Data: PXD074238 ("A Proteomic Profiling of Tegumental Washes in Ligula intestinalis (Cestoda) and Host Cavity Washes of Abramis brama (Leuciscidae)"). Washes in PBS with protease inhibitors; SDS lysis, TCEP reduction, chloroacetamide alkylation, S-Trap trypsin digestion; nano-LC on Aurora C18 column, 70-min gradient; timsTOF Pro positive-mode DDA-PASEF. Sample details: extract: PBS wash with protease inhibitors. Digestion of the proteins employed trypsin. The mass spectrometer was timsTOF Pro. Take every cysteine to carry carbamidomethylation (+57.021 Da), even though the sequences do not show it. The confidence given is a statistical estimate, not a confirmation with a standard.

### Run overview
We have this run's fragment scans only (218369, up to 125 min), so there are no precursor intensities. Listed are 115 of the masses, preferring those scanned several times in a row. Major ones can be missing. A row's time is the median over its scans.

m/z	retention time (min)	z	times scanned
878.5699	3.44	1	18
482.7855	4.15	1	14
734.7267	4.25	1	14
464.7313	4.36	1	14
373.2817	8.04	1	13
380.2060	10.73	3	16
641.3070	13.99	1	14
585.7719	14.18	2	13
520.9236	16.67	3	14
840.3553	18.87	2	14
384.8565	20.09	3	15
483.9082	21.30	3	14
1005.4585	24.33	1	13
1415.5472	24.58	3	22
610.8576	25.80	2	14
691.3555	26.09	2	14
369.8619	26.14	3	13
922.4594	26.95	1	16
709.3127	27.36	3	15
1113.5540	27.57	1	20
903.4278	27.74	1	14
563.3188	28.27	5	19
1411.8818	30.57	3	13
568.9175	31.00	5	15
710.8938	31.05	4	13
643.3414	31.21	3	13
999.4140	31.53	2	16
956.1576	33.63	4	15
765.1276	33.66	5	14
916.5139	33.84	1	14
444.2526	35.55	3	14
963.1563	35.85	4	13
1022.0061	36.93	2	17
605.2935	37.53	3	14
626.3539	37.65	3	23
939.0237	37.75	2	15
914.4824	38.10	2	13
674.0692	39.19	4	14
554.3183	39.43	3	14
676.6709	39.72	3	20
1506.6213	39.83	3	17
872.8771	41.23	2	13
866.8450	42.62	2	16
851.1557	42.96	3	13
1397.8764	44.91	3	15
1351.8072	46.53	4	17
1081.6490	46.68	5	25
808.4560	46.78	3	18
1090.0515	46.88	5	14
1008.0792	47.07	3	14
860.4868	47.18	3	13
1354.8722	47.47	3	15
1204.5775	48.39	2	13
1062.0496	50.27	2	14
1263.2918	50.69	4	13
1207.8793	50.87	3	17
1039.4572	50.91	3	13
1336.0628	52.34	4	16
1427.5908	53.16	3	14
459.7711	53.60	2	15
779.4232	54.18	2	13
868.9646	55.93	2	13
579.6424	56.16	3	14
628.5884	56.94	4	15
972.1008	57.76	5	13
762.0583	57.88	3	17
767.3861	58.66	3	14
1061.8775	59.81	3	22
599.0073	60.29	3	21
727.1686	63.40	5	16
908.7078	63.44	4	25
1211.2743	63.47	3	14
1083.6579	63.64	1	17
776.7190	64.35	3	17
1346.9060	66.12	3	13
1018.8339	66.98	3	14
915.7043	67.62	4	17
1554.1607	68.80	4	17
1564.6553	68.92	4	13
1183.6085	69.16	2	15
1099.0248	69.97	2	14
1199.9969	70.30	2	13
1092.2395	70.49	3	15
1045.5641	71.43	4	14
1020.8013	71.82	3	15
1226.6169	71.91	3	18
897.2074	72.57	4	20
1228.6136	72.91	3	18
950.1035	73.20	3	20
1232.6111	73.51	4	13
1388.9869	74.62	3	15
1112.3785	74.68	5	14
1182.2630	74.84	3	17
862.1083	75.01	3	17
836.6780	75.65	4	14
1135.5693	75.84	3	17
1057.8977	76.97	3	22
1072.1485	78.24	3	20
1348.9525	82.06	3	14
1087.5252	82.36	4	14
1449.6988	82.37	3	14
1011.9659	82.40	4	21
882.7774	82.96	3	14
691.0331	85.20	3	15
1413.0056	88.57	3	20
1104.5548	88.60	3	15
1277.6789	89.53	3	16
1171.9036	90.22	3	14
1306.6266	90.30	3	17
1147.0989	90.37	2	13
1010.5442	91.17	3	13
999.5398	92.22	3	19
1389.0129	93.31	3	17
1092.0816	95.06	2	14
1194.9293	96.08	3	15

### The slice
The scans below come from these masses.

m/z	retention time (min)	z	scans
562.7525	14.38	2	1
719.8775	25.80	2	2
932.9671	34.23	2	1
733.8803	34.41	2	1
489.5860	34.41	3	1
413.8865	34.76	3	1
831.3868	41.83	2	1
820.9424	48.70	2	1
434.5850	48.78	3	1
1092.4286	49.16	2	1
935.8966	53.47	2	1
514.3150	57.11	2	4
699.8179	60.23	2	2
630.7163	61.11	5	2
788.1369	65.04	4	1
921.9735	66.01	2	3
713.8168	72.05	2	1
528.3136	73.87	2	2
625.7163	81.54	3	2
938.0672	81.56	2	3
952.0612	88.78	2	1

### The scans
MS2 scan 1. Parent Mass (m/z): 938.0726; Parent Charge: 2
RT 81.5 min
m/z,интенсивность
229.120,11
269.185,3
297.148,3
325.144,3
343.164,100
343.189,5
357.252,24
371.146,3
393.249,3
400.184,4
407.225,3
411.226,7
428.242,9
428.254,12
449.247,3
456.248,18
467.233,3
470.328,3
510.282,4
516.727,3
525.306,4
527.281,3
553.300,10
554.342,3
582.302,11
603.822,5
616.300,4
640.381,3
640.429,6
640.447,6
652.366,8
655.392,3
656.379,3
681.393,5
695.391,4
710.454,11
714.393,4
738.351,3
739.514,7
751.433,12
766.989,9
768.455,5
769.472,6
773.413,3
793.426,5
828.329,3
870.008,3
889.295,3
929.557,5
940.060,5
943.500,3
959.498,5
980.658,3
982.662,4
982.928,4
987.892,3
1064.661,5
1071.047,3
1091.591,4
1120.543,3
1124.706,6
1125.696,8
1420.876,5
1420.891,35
Peak identities: 357.25: y3 +PLK, 470.33: y4 +I, 640.45: y6 +GL, 739.51: y7 +V, 980.66: y9 +QI, 1124.71: y11 +GS, 710.45: y14^2+ +PVV, 766.99: y15^2+ +L, 229.12: b2 +DL, 343.16: b3 +N, 456.25: b4 +L, 553.30: b5 +P, 652.37: b6 +V, 751.43: b7 +V, 554.34: y11-NH3^2+, 428.25: a4, 525.31: a5, 929.56: precursor-NH3^2+
Candidate: DLNLPVVGSQIVGLIPLK (confidence 0.99)

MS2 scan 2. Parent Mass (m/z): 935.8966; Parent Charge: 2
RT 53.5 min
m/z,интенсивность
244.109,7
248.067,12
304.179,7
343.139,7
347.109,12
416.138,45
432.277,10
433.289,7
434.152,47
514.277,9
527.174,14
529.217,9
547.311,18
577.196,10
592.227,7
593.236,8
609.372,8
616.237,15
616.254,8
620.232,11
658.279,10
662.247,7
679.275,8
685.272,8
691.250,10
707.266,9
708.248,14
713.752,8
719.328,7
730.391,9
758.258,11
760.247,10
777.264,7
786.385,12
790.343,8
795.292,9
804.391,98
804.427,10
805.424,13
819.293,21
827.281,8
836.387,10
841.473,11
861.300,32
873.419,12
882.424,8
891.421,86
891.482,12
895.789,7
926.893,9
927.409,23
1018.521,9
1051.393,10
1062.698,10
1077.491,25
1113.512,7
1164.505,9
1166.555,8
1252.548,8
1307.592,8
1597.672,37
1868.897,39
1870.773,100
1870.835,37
Peak identities: 432.28: y4, 547.31: y5 +D, 804.39: y7 +PC, 891.42: y8 +S, 1077.49: y9 +W, 719.33: y12^2+ +WSS, 1597.67: y13 +C, 434.15: b3 +WSC, 620.23: b4 +W, 707.27: b5 +S, 786.39: y7-H2O, 873.42: y8-H2O, 790.34: y13-H2O^2+, 416.14: b3-H2O, 926.89: precursor-H2O^2+
Candidate: WSCWSSWSPCDATLK (confidence 0.99)

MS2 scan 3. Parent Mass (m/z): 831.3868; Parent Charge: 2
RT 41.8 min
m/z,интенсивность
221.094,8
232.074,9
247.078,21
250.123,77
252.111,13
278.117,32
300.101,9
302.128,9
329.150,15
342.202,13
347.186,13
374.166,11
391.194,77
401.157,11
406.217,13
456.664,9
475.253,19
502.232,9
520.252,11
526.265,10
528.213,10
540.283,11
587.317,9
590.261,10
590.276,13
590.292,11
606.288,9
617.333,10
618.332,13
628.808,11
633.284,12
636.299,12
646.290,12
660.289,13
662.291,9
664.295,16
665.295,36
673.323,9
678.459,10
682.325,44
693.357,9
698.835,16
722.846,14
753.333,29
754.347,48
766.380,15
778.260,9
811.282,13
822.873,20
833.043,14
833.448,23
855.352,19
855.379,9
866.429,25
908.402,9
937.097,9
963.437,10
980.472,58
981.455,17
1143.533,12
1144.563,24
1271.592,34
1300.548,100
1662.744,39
Peak identities: 347.19: y3 +AEK, 475.25: y4 +Q, 590.28: y5 +D, 753.33: y6 +Y, 866.43: y7 +L, 980.47: y8 +N, 1143.53: y9 +Y, 1271.59: y10 +Q, 636.30: y10^2+, 278.12: b2 +NY, 391.19: b3 +L, 682.33: b5 +QY, 963.44: y8-NH3, 374.17: b3-NH3, 502.23: b4-NH3, 665.30: b5-NH3, 250.12: a2, 822.87: precursor-NH3^2+
Candidate: NYLQYNLYDQAEK (confidence 0.99)

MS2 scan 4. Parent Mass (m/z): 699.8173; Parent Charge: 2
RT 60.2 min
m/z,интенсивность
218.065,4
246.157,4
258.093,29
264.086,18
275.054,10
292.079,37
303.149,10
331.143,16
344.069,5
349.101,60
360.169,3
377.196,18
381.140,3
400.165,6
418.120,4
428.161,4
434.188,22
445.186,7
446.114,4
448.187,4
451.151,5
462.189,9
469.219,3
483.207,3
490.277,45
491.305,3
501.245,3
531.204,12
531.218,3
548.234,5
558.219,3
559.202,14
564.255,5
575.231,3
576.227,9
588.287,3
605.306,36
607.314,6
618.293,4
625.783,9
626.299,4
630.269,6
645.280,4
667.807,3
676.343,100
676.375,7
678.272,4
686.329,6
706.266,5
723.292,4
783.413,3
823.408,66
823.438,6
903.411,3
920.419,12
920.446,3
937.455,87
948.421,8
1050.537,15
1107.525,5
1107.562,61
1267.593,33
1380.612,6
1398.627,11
Peak identities: 246.16: y2 +AR, 377.20: y3 +M, 490.28: y4 +L, 605.31: y5 +D, 676.34: y6 +A, 823.41: y7 +F, 937.46: y8 +N, 1050.54: y9 +L, 1107.56: y10 +G, 1267.59: y11 +C, 292.08: b2 +MC, 349.10: b3 +G, 462.19: b4 +L, 576.23: b5 +N, 723.29: b6 +F, 360.17: y3-NH3, 588.29: y5-NH3, 920.42: y8-NH3, 625.78: y11-NH3^2+, 558.22: b5-H2O, 559.20: b5-NH3, 706.27: b6-NH3, 264.09: a2, 434.19: a4, 548.23: a5, 1398.63: precursor, 331.14: int(CGL), 445.19: int(CGLN)
Candidate: MCGLNFADLMAR (confidence 0.99)

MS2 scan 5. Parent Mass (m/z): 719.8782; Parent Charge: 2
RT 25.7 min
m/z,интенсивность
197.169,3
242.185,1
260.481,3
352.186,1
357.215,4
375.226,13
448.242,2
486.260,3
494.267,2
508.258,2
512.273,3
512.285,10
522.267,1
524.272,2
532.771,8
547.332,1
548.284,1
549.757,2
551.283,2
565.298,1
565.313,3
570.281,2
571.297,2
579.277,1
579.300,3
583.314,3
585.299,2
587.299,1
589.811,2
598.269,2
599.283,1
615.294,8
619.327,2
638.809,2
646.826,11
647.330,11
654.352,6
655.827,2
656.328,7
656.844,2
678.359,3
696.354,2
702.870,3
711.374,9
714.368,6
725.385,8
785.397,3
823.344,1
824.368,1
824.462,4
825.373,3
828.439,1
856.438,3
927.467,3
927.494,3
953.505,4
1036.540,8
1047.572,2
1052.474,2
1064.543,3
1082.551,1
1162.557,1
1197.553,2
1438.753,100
Peak identities: 375.23: y3 +LDK, 512.29: y4 +H, 583.31: y5 +A, 654.35: y6 +A, 725.39: y7 +A, 824.46: y8 +V, 953.51: y9 +E, 1082.55: y10 +E, 1197.55: y11 +D, 599.28: y11^2+, 655.83: y12^2+ +L, 242.19: b2 +KL, 357.22: b3 +D, 486.26: b4 +E, 615.29: b5 +E, 714.37: b6 +V, 785.40: b7 +A, 856.44: b8 +A, 927.47: b9 +A, 1064.54: b10 +H, 532.77: b10^2+, 646.83: b12^2+ +LD, 494.27: y4-H2O, 565.31: y5-H2O, 647.33: y12-NH3^2+, 598.27: b5-NH3, 696.35: b6-H2O, 587.30: a5, 828.44: a8, 1036.54: a10, 711.37: precursor-NH3^2+, 1438.75: precursor
Candidate: KLDEEVAAAHLDK (confidence 0.99)

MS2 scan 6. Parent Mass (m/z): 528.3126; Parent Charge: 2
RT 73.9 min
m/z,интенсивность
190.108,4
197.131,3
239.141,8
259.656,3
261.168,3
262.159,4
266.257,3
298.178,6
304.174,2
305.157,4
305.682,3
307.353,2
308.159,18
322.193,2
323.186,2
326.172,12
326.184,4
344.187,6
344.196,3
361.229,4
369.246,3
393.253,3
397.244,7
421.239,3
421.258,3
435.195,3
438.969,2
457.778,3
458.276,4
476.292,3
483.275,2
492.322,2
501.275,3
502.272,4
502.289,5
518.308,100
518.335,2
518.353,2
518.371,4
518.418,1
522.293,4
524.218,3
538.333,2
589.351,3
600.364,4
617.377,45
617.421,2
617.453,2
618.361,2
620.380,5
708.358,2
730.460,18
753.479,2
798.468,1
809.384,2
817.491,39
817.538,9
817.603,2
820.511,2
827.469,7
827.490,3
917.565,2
Peak identities: 518.31: y4, 259.66: y4^2+, 617.38: y5 +V, 730.46: y6 +I, 817.49: y7 +S, 457.78: y8^2+ +P, 239.14: b2 +[+27.9949]-IP, 326.17: b3 +S, 538.33: b5 +IV, 501.28: y4-NH3, 308.16: b3-H2O, 421.24: b4-H2O, 298.18: a3, 344.20: int(VFP), 397.24: int(PSIV)
Candidate: [+27.9949]-IPSIVFPVR (confidence 0.85)

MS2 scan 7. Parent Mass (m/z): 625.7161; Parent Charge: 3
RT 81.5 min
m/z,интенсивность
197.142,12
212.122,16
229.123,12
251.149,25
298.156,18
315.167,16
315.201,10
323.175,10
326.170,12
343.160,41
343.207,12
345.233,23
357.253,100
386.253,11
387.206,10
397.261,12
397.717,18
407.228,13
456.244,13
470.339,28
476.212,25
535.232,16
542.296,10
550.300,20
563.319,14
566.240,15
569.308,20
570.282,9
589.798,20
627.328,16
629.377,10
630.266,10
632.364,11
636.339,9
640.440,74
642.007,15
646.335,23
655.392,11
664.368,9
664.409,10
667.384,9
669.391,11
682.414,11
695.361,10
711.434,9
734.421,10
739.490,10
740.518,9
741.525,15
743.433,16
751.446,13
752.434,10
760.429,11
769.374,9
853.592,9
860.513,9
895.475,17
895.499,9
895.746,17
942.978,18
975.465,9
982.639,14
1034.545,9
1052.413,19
The same neutral mass as scan 1, at another charge and at about the same time. The peaks in common include scan 1's b2, b3, b4, b7, y3, y4 and y6.
Peak identities: 357.25: y3 +PLK, 470.34: y4 +I, 640.44: y6 +GL, 229.12: b2 +DL, 343.16: b3 +N, 456.24: b4 +L, 751.45: b7 +PVV, 895.50: b9 +GS, 734.42: b7-NH3, 315.17: a3
Candidate: DLNLPVVGSQIVGLIPLK (confidence 0.90)

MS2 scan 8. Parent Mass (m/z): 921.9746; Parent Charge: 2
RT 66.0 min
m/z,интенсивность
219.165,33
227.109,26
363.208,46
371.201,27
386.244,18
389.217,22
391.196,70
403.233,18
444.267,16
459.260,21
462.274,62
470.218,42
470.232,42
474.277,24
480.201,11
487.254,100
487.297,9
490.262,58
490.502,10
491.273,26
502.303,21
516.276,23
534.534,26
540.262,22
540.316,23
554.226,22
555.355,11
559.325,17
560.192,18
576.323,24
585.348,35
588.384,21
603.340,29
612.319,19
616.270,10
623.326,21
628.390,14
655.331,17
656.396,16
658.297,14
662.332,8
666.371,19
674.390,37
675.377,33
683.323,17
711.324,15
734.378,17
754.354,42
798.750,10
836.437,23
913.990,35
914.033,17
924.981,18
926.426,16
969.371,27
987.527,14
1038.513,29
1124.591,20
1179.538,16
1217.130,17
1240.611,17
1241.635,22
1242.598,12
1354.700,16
Peak identities: 487.25: y4, 1038.51: y9, 1240.61: y11 +AM, 391.20: b4, 490.26: b5 +V, 603.34: b6 +L, 674.39: b7 +A, 470.22: y4-NH3, 683.32: y6-H2O, 585.35: b6-H2O, 987.53: b10-H2O, 1124.59: b11-H2O, 389.22: int(AAFV)
Candidate: TAAFVLAMLSHVDPENK (confidence 0.90)

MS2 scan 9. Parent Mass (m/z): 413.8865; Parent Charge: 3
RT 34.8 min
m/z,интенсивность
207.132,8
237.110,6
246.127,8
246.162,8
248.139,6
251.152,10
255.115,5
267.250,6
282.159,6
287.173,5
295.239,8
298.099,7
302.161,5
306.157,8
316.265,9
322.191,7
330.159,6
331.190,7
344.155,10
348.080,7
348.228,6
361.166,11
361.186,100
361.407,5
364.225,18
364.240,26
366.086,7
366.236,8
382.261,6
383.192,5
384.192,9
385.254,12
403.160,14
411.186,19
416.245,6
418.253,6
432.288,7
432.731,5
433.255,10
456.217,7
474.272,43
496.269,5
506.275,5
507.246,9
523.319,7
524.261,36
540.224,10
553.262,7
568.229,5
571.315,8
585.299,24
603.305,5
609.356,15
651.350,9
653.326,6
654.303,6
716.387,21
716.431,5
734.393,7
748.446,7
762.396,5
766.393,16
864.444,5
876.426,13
Peak identities: 361.19: y3 +ADR, 474.27: y4 +L, 603.31: y5 +E, 302.16: y5^2+, 716.39: y6 +L, 876.43: y7 +C, 507.25: y8^2+ +H, 364.24: b3 +ILH, 524.26: b4 +C, 766.39: b6 +LE, 344.16: y3-NH3, 585.30: y5-H2O, 496.27: a4, 251.15: int(LH), 298.10: int(HC), 540.22: int(HCLE)
Candidate: ILHCLELADR (confidence 0.99)

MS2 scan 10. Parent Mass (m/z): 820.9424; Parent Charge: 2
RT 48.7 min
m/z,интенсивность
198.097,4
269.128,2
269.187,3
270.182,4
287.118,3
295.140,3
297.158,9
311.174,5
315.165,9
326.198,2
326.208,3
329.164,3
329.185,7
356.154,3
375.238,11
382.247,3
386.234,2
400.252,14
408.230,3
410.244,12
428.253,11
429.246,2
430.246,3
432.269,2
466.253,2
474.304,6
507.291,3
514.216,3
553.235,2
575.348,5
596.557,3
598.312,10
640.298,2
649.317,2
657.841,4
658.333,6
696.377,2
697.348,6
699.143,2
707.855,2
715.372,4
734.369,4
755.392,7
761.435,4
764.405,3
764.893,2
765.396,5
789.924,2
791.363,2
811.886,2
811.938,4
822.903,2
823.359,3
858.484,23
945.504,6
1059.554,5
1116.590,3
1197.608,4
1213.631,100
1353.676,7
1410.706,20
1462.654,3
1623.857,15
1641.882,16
Peak identities: 375.24: y3 +SLR, 474.30: y4 +V, 575.35: y5 +T, 761.44: y6 +W, 858.48: y7 +P, 945.50: y8 +S, 1059.55: y9 +N, 1116.59: y10 +G, 1213.63: y11 +P, 657.84: y12^2+ +T, 764.41: y15^2+ +VGG, 270.18: b3 +IVG, 428.25: b5 +GT, 696.38: b8 +PGN, 1353.68: b14, 598.31: y11-H2O^2+, 649.32: y12-NH3^2+, 1410.71: y14-H2O, 755.39: y15-H2O^2+, 410.24: b5-H2O, 507.29: b6-H2O, 765.40: b9-H2O, 811.94: precursor-H2O^2+, 315.17: int(VGGT)
Candidate: IVGGTPGNSPWTVSLR (confidence 0.99)

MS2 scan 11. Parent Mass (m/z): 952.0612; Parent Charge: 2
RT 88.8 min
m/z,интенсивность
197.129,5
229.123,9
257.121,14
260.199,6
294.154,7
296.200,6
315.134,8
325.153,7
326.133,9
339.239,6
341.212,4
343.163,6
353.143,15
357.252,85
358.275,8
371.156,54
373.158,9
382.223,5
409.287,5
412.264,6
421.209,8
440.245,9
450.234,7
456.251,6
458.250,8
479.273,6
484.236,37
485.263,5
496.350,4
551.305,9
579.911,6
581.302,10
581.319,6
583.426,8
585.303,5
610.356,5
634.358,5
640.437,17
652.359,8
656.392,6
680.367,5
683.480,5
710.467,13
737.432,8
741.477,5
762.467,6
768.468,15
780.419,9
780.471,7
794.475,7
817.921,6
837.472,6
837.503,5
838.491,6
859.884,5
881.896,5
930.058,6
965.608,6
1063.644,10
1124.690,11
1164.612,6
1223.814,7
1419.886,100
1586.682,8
Against scan 1, the neutral mass is about 27.98 Da heavier. Recurring here: scan 1's y3, y6 and y11. Moved by the same mass: scan 1's b4 to 484.24.
Peak identities: 260.20: y2 +LK, 357.25: y3 +P, 583.43: y5 +LI, 640.44: y6 +G, 1124.69: y11, 1419.89: y14 +PVV, 371.16: b3 +[+27.9949]-DLN, 484.24: b4 +L, 581.30: b5 +P, 680.37: b6 +V, 1164.61: b11, 339.24: y3-H2O, 353.14: b3-H2O, 343.16: a3, 197.13: int(PV)
Candidate: [+27.9949]-DLNLPVVGSQIVGLIPLK (confidence 0.90)

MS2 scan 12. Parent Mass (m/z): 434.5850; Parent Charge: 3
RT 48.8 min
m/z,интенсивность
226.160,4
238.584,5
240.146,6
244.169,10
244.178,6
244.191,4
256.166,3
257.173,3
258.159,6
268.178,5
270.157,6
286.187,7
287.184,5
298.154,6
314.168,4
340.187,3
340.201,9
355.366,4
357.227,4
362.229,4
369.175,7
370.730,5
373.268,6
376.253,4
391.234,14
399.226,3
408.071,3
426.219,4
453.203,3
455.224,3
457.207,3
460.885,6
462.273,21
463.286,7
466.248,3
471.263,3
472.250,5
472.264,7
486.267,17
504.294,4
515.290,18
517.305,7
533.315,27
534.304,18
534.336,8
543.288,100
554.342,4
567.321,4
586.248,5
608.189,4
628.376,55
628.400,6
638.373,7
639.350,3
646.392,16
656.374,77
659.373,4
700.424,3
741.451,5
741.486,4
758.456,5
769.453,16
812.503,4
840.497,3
Peak identities: 244.17: y2 +PK, 391.23: y3 +F, 462.27: y4 +A, 533.32: y5 +A, 646.39: y6 +L, 258.16: b2 +TR, 357.23: b3 +V, 486.27: b4 +E, 543.29: b5 +G, 656.37: b6 +L, 769.45: b7 +L, 840.50: b8 +A, 240.15: b2-H2O, 340.20: b3-NH3, 638.37: b6-H2O, 639.35: b6-NH3, 628.38: a6, 812.50: a8, 256.17: int(LAA), 399.23: int(VEGL)
Candidate: TRVEGLLAAFPK (confidence 0.99)

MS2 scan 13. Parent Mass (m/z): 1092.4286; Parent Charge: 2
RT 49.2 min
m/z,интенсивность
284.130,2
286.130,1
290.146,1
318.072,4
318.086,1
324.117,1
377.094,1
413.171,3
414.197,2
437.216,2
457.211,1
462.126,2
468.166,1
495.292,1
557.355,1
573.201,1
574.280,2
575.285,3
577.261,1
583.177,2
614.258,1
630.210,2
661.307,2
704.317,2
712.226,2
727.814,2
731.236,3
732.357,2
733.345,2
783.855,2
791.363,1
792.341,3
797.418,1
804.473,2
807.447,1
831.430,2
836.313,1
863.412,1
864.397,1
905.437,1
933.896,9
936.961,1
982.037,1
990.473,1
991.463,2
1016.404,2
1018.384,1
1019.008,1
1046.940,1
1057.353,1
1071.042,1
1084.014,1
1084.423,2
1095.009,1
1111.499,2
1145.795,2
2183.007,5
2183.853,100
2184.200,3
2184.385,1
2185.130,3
Peak identities: 290.15: y2 +DR, 437.22: y3 +F, 574.28: y4 +H, 661.31: y5 +S, 727.81: y13^2+, 792.34: y14^2+ +E, 933.90: y17^2+ +PAD, 318.07: b2 +[+27.9949]-EC, 583.18: b5-H2O, 712.23: b6-H2O, 1057.35: b10-H2O, 2183.85: precursor
Candidate: [+27.9949]-ECPADECGAGVFMASHFDR (confidence 0.40)

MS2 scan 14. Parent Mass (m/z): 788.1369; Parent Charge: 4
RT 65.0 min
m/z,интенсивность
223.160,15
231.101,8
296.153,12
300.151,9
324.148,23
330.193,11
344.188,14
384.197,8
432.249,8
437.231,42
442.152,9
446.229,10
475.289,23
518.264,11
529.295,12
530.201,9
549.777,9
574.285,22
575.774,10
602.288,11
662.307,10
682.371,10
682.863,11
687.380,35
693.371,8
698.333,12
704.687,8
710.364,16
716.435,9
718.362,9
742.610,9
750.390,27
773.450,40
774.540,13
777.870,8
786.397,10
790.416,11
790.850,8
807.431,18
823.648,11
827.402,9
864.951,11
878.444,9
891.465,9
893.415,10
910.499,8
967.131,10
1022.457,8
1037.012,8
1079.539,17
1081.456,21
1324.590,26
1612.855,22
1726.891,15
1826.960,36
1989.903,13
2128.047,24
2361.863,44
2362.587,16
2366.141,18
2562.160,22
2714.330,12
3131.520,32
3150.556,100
Peak identities: 807.43: y14^2+, 864.95: y15^2+ +D, 2128.05: y19, 967.13: y25^3+, 437.23: b3 +IHW, 574.29: b4 +H, 687.38: b5 +L, 344.19: b5^2+, 891.47: b7 +FG, 446.23: b7^2+, 1079.54: b9 +MG
Candidate: IHWHLFGMGNEVDIHSAFFHGQILTDK (confidence 0.90)

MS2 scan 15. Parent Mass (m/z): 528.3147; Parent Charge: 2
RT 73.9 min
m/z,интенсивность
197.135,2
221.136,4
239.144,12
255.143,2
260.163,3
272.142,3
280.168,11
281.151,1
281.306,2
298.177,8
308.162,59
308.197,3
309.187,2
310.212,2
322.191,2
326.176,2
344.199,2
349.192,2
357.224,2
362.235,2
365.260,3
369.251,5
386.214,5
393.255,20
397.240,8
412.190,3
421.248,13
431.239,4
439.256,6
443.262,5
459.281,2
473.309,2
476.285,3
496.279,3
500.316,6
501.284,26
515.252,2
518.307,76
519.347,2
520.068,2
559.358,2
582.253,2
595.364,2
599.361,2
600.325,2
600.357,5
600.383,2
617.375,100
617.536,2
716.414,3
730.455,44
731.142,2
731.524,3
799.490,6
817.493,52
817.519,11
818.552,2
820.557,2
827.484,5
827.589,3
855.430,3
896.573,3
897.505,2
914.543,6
The same precursor as scan 6 and at about the same time. Shared peaks include scan 6's b2, b3, y4, y5, y6 and y7.
Peak identities: 518.31: y4, 617.38: y5 +V, 309.19: y5^2+, 730.46: y6 +I, 817.49: y7 +S, 914.54: y8 +P, 239.14: b2 +[+27.9949]-IP, 326.18: b3 +S, 439.26: b4 +I, 501.28: y4-NH3, 600.36: y5-NH3, 357.22: y6-NH3^2+, 799.49: y7-H2O, 897.51: y8-NH3, 308.16: b3-H2O, 421.25: b4-H2O, 298.18: a3, 344.20: int(VFP), 397.24: int(PSIV), 443.26: int(VFPV)
Candidate: [+27.9949]-IPSIVFPVR (confidence 0.90)

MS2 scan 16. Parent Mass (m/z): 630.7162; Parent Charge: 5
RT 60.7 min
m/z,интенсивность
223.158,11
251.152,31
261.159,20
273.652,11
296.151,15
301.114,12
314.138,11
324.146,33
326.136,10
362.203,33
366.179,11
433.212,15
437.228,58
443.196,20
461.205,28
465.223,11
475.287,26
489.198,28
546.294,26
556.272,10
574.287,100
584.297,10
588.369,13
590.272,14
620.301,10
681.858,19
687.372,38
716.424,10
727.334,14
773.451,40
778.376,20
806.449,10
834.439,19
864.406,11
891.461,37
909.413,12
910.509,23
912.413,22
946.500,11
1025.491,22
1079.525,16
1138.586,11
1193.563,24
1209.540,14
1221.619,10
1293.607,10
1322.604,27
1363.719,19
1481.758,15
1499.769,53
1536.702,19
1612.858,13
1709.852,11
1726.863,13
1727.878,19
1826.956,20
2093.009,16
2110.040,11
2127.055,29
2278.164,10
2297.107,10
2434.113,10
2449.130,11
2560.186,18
Same neutral mass as scan 14, at another charge, but 4 min earlier. The peaks in common include that scan's b3, b4, b5, b7 and b9.
Peak identities: 251.15: b2 +IH, 437.23: b3 +W, 574.29: b4 +H, 687.37: b5 +L, 834.44: b6 +F, 891.46: b7 +G, 1079.53: b9 +MG, 1193.56: b10 +N, 1322.60: b11 +E, 1536.70: b13 +VD, 2110.04: y19-H2O, 556.27: b4-H2O, 223.16: a2, 546.29: a4, 806.45: a6, 301.11: int(GNE), 366.18: int(DIH), 461.21: int(HWH), 584.30: int(WHLF)
Candidate: IHWHLFGMGNEVDIHSAFFHGQILTDK (confidence 0.90)

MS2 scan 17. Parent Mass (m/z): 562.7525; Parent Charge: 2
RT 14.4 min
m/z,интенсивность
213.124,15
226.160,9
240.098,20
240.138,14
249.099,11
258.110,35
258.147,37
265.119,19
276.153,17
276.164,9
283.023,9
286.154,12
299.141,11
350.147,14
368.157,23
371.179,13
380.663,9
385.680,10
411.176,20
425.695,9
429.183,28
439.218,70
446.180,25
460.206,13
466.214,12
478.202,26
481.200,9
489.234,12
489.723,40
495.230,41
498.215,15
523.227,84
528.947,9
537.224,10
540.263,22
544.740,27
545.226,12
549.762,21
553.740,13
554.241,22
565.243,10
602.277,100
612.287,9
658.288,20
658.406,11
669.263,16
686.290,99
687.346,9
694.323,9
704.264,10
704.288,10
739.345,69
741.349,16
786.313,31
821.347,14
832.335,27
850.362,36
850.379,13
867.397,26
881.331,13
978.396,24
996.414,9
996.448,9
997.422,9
Peak identities: 276.15: y2 +EK, 439.22: y3 +Y, 602.28: y4 +Y, 739.35: y5 +H, 867.40: y6 +Q, 258.11: b2 +[+27.9949]-TQ, 523.23: b4 +QH, 686.29: b5 +Y, 978.40: b7 +YE, 258.15: y2-H2O, 850.38: y6-NH3, 425.70: y6-NH3^2+, 489.23: y7-H2O^2+, 489.72: y7-NH3^2+, 240.10: b2-H2O, 368.16: b3-H2O, 669.26: b5-NH3, 832.34: b6-NH3, 495.23: a4, 553.74: precursor-H2O^2+, 554.24: precursor-NH3^2+
Candidate: [+27.9949]-TQQHYYEK (confidence 0.85)

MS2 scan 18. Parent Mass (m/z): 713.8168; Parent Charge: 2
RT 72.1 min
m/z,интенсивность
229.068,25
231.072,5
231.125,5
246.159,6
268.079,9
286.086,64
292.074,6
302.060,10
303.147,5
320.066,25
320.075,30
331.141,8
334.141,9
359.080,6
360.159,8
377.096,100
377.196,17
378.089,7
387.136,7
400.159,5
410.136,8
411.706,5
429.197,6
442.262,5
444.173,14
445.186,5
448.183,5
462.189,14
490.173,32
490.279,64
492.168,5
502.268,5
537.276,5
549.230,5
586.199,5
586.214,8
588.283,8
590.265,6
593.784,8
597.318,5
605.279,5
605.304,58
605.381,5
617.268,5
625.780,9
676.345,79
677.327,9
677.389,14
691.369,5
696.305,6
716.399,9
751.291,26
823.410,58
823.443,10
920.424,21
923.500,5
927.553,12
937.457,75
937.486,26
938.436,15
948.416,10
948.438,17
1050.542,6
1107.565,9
Compared with scan 4, this peptide measures about 28.00 Da heavier. The peaks in common include scan 4's y3, y4, y5, y6, y7, y8, y9 and y10. Shifted by that mass: scan 4's b2 to 320.08, b3 to 377.10, b6 to 751.29.
Peak identities: 246.16: y2 +AR, 377.20: y3 +M, 490.28: y4 +L, 605.30: y5 +D, 676.35: y6 +A, 823.41: y7 +F, 937.46: y8 +N, 1050.54: y9 +L, 1107.57: y10 +G, 320.08: b2 +[+27.9949]-MC, 377.10: b3 +G, 490.17: b4 +L, 751.29: b6 +NF, 588.28: y5-NH3, 920.42: y8-NH3, 625.78: y11-NH3^2+, 302.06: b2-H2O, 359.08: b3-H2O, 586.21: b5-H2O, 292.07: a2, 331.14: int(CGL), 334.14: int(FAD), 360.16: int(DLM), 445.19: int(CGLN), 448.18: int(NFAD)
Candidate: [+27.9949]-MCGLNFADLMAR (confidence 0.90)

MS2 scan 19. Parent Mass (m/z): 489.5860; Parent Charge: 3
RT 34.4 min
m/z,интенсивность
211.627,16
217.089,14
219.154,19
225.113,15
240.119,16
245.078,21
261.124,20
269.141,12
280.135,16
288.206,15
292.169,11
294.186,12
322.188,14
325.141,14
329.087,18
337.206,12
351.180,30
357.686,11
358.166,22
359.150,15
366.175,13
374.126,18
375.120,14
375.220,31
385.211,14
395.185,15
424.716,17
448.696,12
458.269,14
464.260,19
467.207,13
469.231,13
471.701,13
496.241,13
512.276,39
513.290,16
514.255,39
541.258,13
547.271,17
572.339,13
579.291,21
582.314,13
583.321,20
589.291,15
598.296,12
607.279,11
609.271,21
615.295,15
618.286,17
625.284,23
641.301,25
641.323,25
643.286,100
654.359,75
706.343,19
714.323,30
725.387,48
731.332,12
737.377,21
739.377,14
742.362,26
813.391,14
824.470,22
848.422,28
Relative to scan 5, the neutral mass is about 27.99 Da heavier. Recurring here: scan 5's y3, y4, y5, y6, y7 and y8. Shifted by that mass: scan 5's b3 to 385.21, b4 to 514.26, b5 to 643.29, b6 to 742.36, b7 to 813.39.
Peak identities: 375.22: y3 +LDK, 512.28: y4 +H, 583.32: y5 +A, 292.17: y5^2+, 654.36: y6 +A, 725.39: y7 +A, 824.47: y8 +V, 385.21: b3 +[+27.9949]-KLD, 514.26: b4 +E, 643.29: b5 +E, 742.36: b6 +V, 813.39: b7 +A, 496.24: b4-H2O, 625.28: b5-H2O, 469.23: b9-H2O^2+, 615.30: a5, 322.19: int(AHL), 351.18: int(AAAH), 366.18: int(HLD)
Candidate: [+27.9949]-KLDEEVAAAHLDK (confidence 0.80)

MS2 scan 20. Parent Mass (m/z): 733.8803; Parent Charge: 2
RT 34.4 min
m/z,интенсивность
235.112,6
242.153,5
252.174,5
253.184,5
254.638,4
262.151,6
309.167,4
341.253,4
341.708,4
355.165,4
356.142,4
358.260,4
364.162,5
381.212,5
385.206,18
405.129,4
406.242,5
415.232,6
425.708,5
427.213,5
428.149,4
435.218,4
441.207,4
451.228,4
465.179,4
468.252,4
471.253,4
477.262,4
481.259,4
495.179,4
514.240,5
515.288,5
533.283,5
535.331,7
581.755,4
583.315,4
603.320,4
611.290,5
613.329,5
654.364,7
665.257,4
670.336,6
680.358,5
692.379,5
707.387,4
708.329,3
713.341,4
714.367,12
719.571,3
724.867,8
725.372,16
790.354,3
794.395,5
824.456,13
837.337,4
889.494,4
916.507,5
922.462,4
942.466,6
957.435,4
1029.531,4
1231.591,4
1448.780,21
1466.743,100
Against scan 5, this peptide measures about 28.00 Da heavier. Recurring here: scan 5's y5, y6 and y8.
Peak identities: 583.32: y5, 654.36: y6 +A, 824.46: y8 +VA, 477.26: y9^2+ +E, 385.21: b3 +K[+27.9949]LD, 603.32: b11^2+, 707.39: y7-H2O, 468.25: y9-H2O^2+, 252.17: b2-H2O, 724.87: precursor-H2O^2+, 725.37: precursor-NH3^2+, 1466.74: precursor
Candidate: K[+27.9949]LDEEVAAAHLDK (confidence 0.75); or [+27.9949]-KLDEEVAAAHLDK (confidence 0.10)
The site of the modification is ambiguous.

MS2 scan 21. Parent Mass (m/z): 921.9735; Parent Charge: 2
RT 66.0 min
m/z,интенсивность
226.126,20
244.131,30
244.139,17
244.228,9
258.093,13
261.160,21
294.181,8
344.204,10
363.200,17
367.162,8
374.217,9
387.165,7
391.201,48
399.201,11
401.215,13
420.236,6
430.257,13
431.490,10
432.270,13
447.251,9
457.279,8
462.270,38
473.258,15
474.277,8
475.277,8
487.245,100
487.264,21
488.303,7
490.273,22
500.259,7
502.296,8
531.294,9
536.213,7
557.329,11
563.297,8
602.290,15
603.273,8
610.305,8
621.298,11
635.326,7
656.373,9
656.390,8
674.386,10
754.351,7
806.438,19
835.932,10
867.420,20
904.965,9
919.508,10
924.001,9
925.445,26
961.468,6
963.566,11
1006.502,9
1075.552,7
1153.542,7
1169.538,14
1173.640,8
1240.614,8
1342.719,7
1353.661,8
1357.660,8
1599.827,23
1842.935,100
The same precursor as scan 8 and at about the same time. Recurring here: that scan's b4, b5, b7, y4 and y11.
Peak identities: 261.16: y2 +NK, 487.25: y4 +PE, 602.29: y5 +D, 925.45: y8 +SHV, 1240.61: y11 +AML, 1353.66: y12 +L, 1599.83: y14 +FV, 835.93: y15^2+ +A, 244.13: b3 +TAA, 391.20: b4 +F, 490.27: b5 +V, 674.39: b7 +LA, 656.37: b7-H2O
Candidate: TAAFVLAMLSHVDPENK (confidence 0.99)

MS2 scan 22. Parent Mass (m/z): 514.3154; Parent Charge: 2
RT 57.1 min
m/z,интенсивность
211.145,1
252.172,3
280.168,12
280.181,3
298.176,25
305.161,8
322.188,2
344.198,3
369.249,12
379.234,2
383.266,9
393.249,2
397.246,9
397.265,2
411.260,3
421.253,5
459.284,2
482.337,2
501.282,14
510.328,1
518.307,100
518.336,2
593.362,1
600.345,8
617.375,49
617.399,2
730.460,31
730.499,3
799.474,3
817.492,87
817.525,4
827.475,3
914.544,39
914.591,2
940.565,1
Relative to scan 6, the neutral mass is about 27.99 Da lighter. Recurring here: that scan's y4, y5, y6 and y7. Moved by the same mass: that scan's b2 to 211.15, b3 to 298.18, b5 to 510.33.
Peak identities: 518.31: y4, 617.38: y5 +V, 730.46: y6 +I, 817.49: y7 +S, 914.54: y8 +P, 211.15: b2 +IP, 298.18: b3 +S, 411.26: b4 +I, 510.33: b5 +V, 501.28: y4-NH3, 600.35: y5-NH3, 799.47: y7-H2O, 280.17: b3-H2O, 393.25: b4-H2O, 383.27: a4, 344.20: int(VFP), 397.25: int(PSIV)
Candidate: IPSIVFPVR (confidence 0.95)

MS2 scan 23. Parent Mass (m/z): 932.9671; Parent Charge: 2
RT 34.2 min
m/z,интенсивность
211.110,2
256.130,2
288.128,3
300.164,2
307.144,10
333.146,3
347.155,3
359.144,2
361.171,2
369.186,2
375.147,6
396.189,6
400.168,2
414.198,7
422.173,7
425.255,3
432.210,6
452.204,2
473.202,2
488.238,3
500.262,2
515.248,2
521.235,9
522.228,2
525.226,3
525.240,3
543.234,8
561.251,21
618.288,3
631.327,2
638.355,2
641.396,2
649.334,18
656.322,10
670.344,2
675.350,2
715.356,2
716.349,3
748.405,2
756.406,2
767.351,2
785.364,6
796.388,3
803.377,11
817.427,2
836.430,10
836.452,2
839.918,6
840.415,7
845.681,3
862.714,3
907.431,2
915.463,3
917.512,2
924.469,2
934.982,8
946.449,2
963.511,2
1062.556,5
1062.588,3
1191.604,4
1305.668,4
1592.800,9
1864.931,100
Peak identities: 307.14: y2 +CK, 422.17: y3 +D, 521.24: y4 +V, 649.33: y5 +K, 748.41: y6 +V, 1062.56: y9 +VQS, 1191.60: y10 +E, 796.39: y14^2+, 839.92: y15^2+ +S, 361.17: b4, 432.21: b5 +A, 561.25: b6 +E, 803.38: b8 +IE, 631.33: y5-H2O, 817.43: y7-H2O, 946.45: y8-NH3, 256.13: b3-H2O, 414.20: b5-H2O, 543.23: b6-H2O, 656.32: b7-H2O, 785.36: b8-H2O, 924.47: precursor-NH3^2+, 1864.93: precursor, 840.42: y15^2+ M+1
Candidate: SVSSAEIEVQSVKVDCK (confidence 0.99)

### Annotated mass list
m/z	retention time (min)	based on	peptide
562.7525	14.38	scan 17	[+27.9949]-TQQHYYEK
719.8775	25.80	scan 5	KLDEEVAAAHLDK
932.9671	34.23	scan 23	SVSSAEIEVQSVKVDCK
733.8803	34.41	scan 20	K[+27.9949]LDEEVAAAHLDK (site uncertain)
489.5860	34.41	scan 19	[+27.9949]-KLDEEVAAAHLDK (uncertain)
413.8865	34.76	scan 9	ILHCLELADR
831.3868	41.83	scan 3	NYLQYNLYDQAEK
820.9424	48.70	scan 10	IVGGTPGNSPWTVSLR
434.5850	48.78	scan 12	TRVEGLLAAFPK
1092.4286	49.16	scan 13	[+27.9949]-ECPADECGAGVFMASHFDR (only a guess)
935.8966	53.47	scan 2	WSCWSSWSPCDATLK
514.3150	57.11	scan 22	IPSIVFPVR
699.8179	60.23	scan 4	MCGLNFADLMAR
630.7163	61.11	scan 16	IHWHLFGMGNEVDIHSAFFHGQILTDK
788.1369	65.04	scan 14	IHWHLFGMGNEVDIHSAFFHGQILTDK
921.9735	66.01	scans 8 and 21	TAAFVLAMLSHVDPENK
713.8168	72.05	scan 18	[+27.9949]-MCGLNFADLMAR
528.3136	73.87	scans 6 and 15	[+27.9949]-IPSIVFPVR
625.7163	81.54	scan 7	DLNLPVVGSQIVGLIPLK
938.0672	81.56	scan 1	DLNLPVVGSQIVGLIPLK
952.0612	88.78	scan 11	[+27.9949]-DLNLPVVGSQIVGLIPLK